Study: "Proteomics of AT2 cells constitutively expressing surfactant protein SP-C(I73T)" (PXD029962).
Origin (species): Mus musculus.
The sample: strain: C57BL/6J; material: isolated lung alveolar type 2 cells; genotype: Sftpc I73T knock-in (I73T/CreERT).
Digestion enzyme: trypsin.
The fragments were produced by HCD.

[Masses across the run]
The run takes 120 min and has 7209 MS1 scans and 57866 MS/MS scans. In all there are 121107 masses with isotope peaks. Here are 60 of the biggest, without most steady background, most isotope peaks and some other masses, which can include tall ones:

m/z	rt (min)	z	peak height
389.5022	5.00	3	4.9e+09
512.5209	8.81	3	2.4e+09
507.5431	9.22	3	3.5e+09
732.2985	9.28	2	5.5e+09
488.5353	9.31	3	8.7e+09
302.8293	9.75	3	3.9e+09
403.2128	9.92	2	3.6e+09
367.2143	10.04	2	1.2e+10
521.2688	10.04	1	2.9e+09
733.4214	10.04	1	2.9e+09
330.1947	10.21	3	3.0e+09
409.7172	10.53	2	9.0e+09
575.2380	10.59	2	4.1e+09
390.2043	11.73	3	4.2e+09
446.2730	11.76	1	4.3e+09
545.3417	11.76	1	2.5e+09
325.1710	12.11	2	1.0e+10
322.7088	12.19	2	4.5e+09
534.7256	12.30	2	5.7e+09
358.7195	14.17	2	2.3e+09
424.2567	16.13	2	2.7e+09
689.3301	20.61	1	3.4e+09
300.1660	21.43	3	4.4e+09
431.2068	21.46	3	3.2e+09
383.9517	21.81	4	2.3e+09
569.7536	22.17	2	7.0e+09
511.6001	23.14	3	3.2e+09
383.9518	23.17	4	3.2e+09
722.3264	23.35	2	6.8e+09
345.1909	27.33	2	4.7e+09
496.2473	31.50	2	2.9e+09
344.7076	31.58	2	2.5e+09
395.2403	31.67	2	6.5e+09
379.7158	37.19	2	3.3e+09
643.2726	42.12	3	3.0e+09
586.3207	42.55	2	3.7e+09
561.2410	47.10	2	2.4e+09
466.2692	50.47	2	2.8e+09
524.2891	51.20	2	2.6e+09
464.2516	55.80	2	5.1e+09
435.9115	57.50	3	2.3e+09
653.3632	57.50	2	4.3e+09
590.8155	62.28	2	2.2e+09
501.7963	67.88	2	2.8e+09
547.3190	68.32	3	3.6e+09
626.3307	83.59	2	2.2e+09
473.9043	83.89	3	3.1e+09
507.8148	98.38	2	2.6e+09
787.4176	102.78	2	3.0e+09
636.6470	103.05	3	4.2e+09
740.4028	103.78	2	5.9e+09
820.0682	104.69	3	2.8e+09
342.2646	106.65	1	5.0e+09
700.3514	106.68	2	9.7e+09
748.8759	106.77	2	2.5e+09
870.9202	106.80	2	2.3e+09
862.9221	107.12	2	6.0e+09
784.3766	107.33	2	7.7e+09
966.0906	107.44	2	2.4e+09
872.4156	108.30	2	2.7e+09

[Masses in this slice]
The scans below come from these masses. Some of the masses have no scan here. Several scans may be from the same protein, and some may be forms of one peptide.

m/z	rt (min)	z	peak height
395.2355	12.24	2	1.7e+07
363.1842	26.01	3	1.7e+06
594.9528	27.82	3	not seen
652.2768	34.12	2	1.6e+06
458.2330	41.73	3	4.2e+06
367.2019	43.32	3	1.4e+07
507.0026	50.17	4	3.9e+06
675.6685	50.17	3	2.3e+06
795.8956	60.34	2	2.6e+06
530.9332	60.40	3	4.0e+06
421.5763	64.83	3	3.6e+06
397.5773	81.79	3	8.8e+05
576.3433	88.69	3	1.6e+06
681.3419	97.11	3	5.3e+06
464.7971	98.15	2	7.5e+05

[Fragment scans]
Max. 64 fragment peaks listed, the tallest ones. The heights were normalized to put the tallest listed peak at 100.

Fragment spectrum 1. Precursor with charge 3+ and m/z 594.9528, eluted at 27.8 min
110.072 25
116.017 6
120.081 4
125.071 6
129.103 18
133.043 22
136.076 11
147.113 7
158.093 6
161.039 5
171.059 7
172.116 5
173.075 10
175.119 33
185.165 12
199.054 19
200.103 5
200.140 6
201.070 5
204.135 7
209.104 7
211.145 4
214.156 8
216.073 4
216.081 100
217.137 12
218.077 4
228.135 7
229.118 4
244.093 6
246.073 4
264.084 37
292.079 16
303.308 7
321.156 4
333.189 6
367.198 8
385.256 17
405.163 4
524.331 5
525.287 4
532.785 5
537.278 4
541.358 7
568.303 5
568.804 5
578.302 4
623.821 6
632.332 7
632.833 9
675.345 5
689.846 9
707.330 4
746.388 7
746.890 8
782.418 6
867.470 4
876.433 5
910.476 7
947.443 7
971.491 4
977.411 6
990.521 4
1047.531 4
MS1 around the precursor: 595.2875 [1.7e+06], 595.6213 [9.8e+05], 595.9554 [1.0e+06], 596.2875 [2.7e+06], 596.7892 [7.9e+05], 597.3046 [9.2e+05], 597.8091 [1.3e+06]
Fragment ions:
175.119 → y1+ +R
385.256 → y3+ +PI
541.358 → y4+ +R
532.785 → y8++
568.303 → y9++ +A
632.332 → y10++ +Q
689.846 → y11++ +D
746.388 → y12++ +I
292.079 → b2+ +C(cam)M
405.163 → b3+ +I
158.093 → y1-NH3+
524.331 → y4-NH3+
782.418 → y6-NH3+
910.476 → y7-NH3+
1047.531 → y8-NH3+
623.821 → y10-NH3++
133.043 → a1+
264.084 → a2+
110.072 → imm. H
568.804 → y9++ isotope
632.833 → y10++ isotope
746.890 → y12++ isotope
Best hit: C(cam)MIDQAHQEERPIR, 99%
From: Eukaryotic translation initiation factor 3 subunit K (Eif3k, Q9DBZ5)

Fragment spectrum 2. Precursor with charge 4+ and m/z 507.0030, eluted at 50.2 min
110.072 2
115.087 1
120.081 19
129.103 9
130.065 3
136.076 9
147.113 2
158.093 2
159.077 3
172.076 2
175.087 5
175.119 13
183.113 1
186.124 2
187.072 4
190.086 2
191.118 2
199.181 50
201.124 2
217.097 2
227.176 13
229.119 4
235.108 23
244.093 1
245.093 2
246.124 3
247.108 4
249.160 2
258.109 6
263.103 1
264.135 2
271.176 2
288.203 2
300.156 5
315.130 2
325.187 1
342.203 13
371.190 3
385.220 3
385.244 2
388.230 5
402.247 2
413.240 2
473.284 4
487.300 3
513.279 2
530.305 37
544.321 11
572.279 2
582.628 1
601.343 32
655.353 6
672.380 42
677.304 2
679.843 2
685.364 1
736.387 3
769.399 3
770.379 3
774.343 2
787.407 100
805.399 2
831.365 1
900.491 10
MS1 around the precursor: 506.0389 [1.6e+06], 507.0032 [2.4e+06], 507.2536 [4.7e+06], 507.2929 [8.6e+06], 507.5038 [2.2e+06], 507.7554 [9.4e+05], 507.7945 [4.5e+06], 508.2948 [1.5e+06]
Fragment ions:
175.119 → y1+ +R
388.230 → y3+ +NV
487.300 → y4+ +V
544.321 → y5+ +G
672.380 → y6+ +Q
787.407 → y7+ +D
679.843 → y12++
736.387 → y13++ +I
263.103 → b2+ +DF
677.304 → b11++
158.093 → y1-NH3+
655.353 → y6-NH3+
769.399 → y7-H2O+
770.379 → y7-NH3+
245.093 → b2-H2O+
235.108 → a2+
186.124 → internal GK
201.124 → internal ID-CO
229.119 → internal ID
244.093 → internal DQ
385.220 → internal IDR
120.081 → imm. F
136.076 → imm. Y
Best hit: DFQYIDRDGKDQGVNVR, 99%
From: Epsin-3 (Epn3, Q91W69)
Likely co-fragmented peptide: LLDAAGANLR, 2+, precursor 507.29. Ions: b2+ 227.176, y2+ 288.203, b3+ 342.203, y3+ 402.247, b4+ 413.240, y4+ 473.284, y5+ 530.305, y6+ 601.343, y9+ 900.491

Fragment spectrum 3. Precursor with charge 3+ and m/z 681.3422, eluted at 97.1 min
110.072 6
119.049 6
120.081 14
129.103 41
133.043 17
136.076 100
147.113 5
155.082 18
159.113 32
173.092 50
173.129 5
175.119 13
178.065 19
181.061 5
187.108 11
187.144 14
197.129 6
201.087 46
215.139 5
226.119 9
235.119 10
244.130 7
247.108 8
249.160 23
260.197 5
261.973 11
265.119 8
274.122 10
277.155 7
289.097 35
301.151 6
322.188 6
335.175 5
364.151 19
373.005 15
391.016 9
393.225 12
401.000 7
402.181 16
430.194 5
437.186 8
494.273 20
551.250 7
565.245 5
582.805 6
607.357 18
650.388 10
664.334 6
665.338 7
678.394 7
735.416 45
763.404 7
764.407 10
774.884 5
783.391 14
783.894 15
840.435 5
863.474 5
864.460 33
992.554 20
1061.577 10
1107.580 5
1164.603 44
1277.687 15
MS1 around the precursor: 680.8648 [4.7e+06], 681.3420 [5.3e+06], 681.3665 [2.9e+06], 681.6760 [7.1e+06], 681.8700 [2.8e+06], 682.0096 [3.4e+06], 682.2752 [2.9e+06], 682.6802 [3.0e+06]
Fragment ions:
175.119 → y1+ +R
322.188 → y2+ +F
393.225 → y3+ +A
494.273 → y4+ +T
607.357 → y5+ +L
678.394 → y6+ +A
735.416 → y7+ +G
864.460 → y8+ +E
992.554 → y9+ +K
1107.580 → y10+ +D
1164.603 → y11+ +G
582.805 → y11++
1277.687 → y12+ +I
783.391 → y14++ +C(cam)Q
201.087 → b2+ +AE
364.151 → b3+ +Y
173.092 → a2+
187.144 → internal LT-CO
197.129 → internal LT-H2O
215.139 → internal LT
244.130 → internal DK
249.160 → internal YL-CO
274.122 → internal LC(cam)
277.155 → internal YL
289.097 → internal C(cam)Q
301.151 → internal GDK
402.181 → internal LC(cam)Q
430.194 → internal GDKE
437.186 → internal YLC(cam)
565.245 → internal YLC(cam)Q
120.081 → imm. F
133.043 → imm. C(cam)
136.076 → imm. Y
783.894 → y14++ isotope
Best hit: AEYLC(cam)QIGDKEGALTAFR, 99%
From: 26S proteasome non-ATPase regulatory subunit 6 (Psmd6, Q99JI4)

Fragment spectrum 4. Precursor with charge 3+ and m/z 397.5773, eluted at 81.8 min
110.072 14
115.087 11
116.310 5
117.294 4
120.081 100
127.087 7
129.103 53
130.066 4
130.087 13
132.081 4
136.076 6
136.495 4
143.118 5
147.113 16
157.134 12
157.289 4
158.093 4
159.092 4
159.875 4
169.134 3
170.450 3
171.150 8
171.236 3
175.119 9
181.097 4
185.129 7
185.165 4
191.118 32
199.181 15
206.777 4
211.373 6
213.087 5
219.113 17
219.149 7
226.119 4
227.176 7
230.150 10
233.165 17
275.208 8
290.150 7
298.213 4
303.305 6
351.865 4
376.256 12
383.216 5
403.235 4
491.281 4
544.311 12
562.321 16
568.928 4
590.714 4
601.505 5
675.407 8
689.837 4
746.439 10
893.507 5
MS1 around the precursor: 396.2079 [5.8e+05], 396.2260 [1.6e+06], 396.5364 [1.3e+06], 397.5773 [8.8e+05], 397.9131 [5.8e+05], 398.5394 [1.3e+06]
Fragment ions:
147.113 → y1+ +K
275.208 → y2+ +K
376.256 → y3+ +T
491.281 → y4+ +D
562.321 → y5+ +A
675.407 → y6+ +L
746.439 → y7+ +A
893.507 → y8+ +F
227.176 → b2+ +LL
298.213 → b3+ +A
129.103 → y1-H2O+
130.087 → y1-NH3+
544.311 → y5-H2O+
199.181 → a2+
157.134 → internal LA-CO
185.129 → internal LA
191.118 → internal AF-CO
219.113 → internal AF
230.150 → internal TK
290.150 → internal AFA
403.235 → internal LAFA
120.081 → imm. F
Best hit: LLAFALADTKK, 99%
From: Anaphase-promoting complex subunit 4 (Anapc4, Q91W96)

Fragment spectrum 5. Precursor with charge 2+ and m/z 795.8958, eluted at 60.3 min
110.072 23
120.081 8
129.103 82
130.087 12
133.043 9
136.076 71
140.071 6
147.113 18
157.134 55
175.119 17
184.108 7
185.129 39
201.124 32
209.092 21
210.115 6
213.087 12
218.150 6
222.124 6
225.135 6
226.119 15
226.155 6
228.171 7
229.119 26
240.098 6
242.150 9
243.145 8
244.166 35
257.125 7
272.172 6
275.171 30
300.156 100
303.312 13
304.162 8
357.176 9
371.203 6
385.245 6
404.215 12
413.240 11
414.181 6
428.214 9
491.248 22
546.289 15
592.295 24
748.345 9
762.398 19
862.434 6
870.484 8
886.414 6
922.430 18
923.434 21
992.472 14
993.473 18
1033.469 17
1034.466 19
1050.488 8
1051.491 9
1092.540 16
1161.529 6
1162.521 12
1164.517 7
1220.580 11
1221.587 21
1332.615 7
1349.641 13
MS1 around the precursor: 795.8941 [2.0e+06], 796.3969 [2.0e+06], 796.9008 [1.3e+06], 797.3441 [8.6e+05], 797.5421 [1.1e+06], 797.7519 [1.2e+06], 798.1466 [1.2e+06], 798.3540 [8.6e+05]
Fragment ions:
147.113 → y1+ +K
218.150 → y2+ +A
275.171 → y3+ +G
404.215 → y4+ +E
491.248 → y5+ +S
592.295 → y6+ +T
762.398 → y8+ +GL
922.430 → y9+ +C(cam)
1050.488 → y10+ +Q
185.129 → b2+ +AL
300.156 → b3+ +D
413.240 → b4+ +L
886.414 → b8+
129.103 → y1-H2O+
130.087 → y1-NH3+
201.124 → y2-NH3+
1033.469 → y10-NH3+
1161.529 → y11-NH3+
157.134 → a2+
385.245 → a4+
357.176 → internal DLQ
133.043 → imm. C(cam)
923.434 → y9+ isotope
1034.466 → y10-NH3+ isotope
1051.491 → y10+ isotope
Best hit: ALDLQQC(cam)GLTSEGAK, 99%
From: Centrosomal protein of 78 kDa (Cep78, Q6IRU7)

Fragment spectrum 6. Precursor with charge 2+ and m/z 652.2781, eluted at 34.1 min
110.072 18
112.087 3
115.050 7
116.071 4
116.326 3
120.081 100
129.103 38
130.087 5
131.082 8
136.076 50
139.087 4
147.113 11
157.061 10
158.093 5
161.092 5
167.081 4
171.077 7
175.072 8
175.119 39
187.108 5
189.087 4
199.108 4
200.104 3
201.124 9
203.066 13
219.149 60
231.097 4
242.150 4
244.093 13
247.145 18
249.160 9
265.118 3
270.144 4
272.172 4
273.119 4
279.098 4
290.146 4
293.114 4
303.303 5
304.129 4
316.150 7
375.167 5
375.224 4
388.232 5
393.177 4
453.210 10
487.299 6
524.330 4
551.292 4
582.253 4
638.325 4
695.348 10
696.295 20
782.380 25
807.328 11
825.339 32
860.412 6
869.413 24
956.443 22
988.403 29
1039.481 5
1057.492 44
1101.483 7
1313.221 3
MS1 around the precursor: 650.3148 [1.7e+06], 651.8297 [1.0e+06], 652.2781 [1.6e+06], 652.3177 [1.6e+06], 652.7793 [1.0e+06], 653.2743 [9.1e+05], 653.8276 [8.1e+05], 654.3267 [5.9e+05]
Fragment ions:
175.119 → y1+ +R
290.146 → y2+ +D
453.210 → y3+ +Y
582.253 → y4+ +E
696.295 → y5+ +N
825.339 → y6+ +E
988.403 → y7+ +Y
1101.483 → y8+ +L
203.066 → b2+ +SD
316.150 → b3+ +L
158.093 → y1-NH3+
273.119 → y2-NH3+
807.328 → y6-H2O+
175.072 → a2+
112.087 → imm. R-NH3
136.076 → imm. Y
Best hit: SDLYENEYDR, 99%
From: Protein SON (Son, Q9QX47)
Likely co-fragmented peptide: FVTSSSGSYGGVR, 2+, precursor 652.32. Ions: b2+ 247.145, y4+ 388.232, y5+ 551.292, y6+ 638.325, y7+ 695.348, y8+ 782.380, y9+ 869.413, y10+ 956.443, y11+ 1057.492

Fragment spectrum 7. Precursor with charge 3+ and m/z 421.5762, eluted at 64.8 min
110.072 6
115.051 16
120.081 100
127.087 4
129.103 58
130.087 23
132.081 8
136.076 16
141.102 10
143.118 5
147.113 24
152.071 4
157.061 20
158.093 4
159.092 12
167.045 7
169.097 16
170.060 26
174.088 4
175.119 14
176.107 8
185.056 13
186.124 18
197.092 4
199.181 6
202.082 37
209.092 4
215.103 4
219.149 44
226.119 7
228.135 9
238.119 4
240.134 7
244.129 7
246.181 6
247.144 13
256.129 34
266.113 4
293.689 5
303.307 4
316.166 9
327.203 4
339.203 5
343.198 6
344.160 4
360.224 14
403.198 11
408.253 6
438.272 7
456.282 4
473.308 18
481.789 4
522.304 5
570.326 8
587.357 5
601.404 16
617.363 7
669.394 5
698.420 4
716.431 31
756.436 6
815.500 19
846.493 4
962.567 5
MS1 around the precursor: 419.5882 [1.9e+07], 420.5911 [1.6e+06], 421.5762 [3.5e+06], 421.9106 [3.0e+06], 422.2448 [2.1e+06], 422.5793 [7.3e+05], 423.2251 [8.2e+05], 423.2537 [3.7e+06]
Fragment ions:
147.113 → y1+ +K
246.181 → y2+ +V
360.224 → y3+ +N
473.308 → y4+ +L
601.404 → y5+ +K
716.431 → y6+ +D
815.500 → y7+ +V
408.253 → y7++
962.567 → y8+ +F
481.789 → y8++
202.082 → b2+ +SN
129.103 → y1-H2O+
130.087 → y1-NH3+
343.198 → y3-NH3+
456.282 → y4-NH3+
698.420 → y6-H2O+
185.056 → b2-NH3+
174.088 → a2+
215.103 → internal VD
219.149 → internal VF-CO
228.135 → internal LN
244.129 → internal DK
247.144 → internal VF
327.203 → internal LNV
120.081 → imm. F
Best hit: SNVFVDKLNVK, 99%
From: Myeloid leukemia factor 1 (Mlf1, Q9QWV4)

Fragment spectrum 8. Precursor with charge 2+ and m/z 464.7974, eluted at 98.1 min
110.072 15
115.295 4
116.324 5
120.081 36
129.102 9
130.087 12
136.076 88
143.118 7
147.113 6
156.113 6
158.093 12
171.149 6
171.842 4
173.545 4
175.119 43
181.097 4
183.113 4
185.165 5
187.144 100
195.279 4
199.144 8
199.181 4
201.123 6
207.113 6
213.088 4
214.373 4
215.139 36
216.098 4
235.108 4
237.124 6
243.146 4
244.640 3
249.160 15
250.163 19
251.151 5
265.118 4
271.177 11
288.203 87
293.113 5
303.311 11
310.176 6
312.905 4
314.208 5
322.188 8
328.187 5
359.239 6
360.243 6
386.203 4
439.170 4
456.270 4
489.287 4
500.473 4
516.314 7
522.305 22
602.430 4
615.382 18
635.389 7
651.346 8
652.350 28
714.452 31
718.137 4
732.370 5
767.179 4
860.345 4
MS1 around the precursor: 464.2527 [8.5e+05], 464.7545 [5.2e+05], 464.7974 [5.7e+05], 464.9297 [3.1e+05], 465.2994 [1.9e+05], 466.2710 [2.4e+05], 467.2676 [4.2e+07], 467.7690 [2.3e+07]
Fragment ions:
175.119 → y1+ +R
288.203 → y2+ +I
516.314 → y4+ +LD
615.382 → y5+ +V
714.452 → y6+ +V
215.139 → b2+ +TL
314.208 → b3+ +V
158.093 → y1-NH3+
271.177 → y2-NH3+
386.203 → y3-NH3+
187.144 → a2+
171.149 → internal VV-CO
199.144 → internal VV
328.187 → internal VLD
Best hit: TLVVLDIR, 98%
From: Centrosomal protein of 78 kDa (Cep78, Q6IRU7)

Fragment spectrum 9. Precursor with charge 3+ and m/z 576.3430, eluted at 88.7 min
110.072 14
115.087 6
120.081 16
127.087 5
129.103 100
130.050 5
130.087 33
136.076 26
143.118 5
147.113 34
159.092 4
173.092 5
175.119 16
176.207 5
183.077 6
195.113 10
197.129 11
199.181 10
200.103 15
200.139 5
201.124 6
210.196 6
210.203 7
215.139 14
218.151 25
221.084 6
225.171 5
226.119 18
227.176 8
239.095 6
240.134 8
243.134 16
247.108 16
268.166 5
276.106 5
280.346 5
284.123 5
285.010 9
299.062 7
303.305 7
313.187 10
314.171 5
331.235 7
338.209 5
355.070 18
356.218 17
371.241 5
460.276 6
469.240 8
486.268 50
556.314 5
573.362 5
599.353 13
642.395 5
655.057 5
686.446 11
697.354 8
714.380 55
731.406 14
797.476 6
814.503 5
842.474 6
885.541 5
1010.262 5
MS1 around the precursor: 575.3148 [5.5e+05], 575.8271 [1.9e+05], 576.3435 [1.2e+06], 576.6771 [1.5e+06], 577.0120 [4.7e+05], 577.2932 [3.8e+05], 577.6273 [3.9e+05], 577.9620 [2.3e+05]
Fragment ions:
147.113 → y1+ +K
218.151 → y2+ +A
331.235 → y3+ +I
460.276 → y4+ +E
573.362 → y5+ +L
686.446 → y6+ +L
814.503 → y7+ +Q
885.541 → y8+ +A
371.241 → b3+ +RLT
486.268 → b4+ +D
599.353 → b5+ +L
714.380 → b6+ +D
842.474 → b7+ +K
129.103 → y1-H2O+
130.087 → y1-NH3+
200.139 → y2-H2O+
201.124 → y2-NH3+
797.476 → y7-NH3+
127.087 → b2-NH3++
469.240 → b4-NH3+
697.354 → b6-NH3+
313.187 → internal AQL
314.171 → internal EIA
338.209 → internal LLE-H2O
356.218 → internal LLE
Best hit: RLTDLDKAQLLEIAK, 99%
From: Protein SON (Son, Q9QX47)

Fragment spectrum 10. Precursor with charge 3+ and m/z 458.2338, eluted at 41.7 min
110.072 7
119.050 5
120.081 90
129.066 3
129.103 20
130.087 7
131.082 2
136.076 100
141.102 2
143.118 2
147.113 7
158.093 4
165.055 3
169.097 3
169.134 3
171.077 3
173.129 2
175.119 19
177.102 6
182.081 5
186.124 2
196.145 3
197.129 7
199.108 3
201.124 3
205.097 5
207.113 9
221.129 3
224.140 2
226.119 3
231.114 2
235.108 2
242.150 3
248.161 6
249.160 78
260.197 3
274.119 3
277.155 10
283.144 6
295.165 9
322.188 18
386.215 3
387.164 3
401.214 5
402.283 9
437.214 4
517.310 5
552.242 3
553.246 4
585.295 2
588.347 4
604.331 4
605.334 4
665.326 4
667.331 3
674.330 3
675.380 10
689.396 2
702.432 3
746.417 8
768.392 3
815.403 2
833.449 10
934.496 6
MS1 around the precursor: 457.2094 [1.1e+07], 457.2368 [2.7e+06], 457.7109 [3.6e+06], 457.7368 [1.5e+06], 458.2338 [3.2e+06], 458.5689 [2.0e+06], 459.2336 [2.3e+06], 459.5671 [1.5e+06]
Fragment ions:
175.119 → y1+ +R
402.283 → y3+ +KV
517.310 → y4+ +D
588.347 → y5+ +A
675.380 → y6+ +S
746.417 → y7+ +A
833.449 → y8+ +S
934.496 → y9+ +T
205.097 → b2+ +FG
158.093 → y1-NH3+
274.119 → b3-H2O+
177.102 → a2+
120.081 → imm. F
Best hit: FGSFTSASADKVR, 99%
From: Anaphase-promoting complex subunit 4 (Anapc4, Q91W96)

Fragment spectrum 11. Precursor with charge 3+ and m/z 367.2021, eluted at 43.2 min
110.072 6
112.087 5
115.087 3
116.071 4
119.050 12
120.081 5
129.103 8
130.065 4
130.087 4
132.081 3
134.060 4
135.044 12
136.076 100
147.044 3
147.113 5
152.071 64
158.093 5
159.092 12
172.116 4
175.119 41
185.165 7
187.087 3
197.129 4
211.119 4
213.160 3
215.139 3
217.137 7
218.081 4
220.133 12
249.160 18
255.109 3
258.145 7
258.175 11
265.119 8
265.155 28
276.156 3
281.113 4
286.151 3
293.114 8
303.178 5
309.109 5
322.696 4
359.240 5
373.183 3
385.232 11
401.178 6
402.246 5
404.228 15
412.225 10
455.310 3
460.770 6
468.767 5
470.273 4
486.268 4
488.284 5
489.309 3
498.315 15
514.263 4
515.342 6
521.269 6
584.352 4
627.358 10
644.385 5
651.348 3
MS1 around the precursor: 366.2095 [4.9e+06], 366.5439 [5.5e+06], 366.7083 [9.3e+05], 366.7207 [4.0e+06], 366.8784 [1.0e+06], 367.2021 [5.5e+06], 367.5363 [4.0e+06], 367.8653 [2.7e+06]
Fragment ions:
147.113 → y1+ +K
276.156 → y2+ +E
514.263 → y4+ +HT
258.145 → b2+ +KE
129.103 → y1-H2O+
130.087 → y1-NH3+
110.072 → imm. H
112.087 → imm. R-NH3
Best hit: KERTAHTEK, 70%
From: Uncharacterized protein (4932430I15Rik, Q3V0B0), if the peptide is right

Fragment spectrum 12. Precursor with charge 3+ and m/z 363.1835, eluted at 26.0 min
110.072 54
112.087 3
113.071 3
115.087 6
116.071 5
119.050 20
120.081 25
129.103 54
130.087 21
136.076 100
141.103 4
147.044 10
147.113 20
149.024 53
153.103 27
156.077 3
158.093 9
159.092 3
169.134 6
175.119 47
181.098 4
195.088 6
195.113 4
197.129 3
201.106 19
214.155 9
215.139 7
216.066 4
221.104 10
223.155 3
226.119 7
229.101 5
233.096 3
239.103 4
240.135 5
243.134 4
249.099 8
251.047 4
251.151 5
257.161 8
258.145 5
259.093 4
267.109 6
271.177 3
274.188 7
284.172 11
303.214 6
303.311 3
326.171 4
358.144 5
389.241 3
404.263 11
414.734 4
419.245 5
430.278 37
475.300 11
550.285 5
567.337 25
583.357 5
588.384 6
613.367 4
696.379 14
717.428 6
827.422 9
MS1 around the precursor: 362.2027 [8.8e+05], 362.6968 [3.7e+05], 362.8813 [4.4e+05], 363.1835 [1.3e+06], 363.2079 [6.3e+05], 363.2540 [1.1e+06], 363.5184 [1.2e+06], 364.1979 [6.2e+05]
Fragment ions:
175.119 → y1+ +R
274.188 → y2+ +V
430.278 → y4+ +GV
567.337 → y5+ +H
284.172 → y5++
696.379 → y6+ +E
827.422 → y7+ +M
358.144 → b6++
158.093 → y1-NH3+
257.161 → y2-NH3+
195.088 → internal HG
201.106 → internal PM-CO
229.101 → internal PM
249.099 → internal EH-H2O
267.109 → internal EH
110.072 → imm. H
112.087 → imm. R-NH3
136.076 → imm. Y
Best hit: YPMEHGVVR, 99%
From: Beta-centractin (Actr1b, Q8R5C5)

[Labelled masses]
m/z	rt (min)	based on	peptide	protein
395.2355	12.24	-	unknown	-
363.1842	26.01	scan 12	YPMEHGVVR	Actr1b
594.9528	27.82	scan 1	C(cam)MIDQAHQEERPIR	Eif3k
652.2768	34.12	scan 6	SDLYENEYDR	Son
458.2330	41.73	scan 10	FGSFTSASADKVR	Anapc4
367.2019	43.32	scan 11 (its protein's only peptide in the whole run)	KERTAHTEK (uncertain)	Uncharacterized protein (Q3V0B0), if the peptide is right (rests on one peptide)
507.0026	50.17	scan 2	DFQYIDRDGKDQGVNVR	Epn3
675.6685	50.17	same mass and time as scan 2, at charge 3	DFQYIDRDGKDQGVNVR	Epn3
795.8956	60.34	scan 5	ALDLQQC(cam)GLTSEGAK	Cep78
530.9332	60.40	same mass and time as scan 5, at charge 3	ALDLQQC(cam)GLTSEGAK	Cep78
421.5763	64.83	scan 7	SNVFVDKLNVK	Mlf1
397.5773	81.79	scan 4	LLAFALADTKK	Anapc4
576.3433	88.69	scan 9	RLTDLDKAQLLEIAK	Son
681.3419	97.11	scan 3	AEYLC(cam)QIGDKEGALTAFR	Psmd6
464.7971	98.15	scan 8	TLVVLDIR	Cep78

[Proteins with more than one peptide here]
- Scans 4 and 10: 2 peptides of Anaphase-promoting complex subunit 4 (Anapc4, Q91W96). These scans cover residues 79-89 and 620-632 of its 807 residues.
- Scans 5 and 8: 2 peptides of Centrosomal protein of 78 kDa (Cep78, Q6IRU7). These scans cover residues 265-279 and 290-297 of its 790 residues.
- Scans 6 and 9: 2 peptides of Protein SON (Son, Q9QX47). These scans cover residues 1550-1559 and 2067-2081 of its 2444 residues.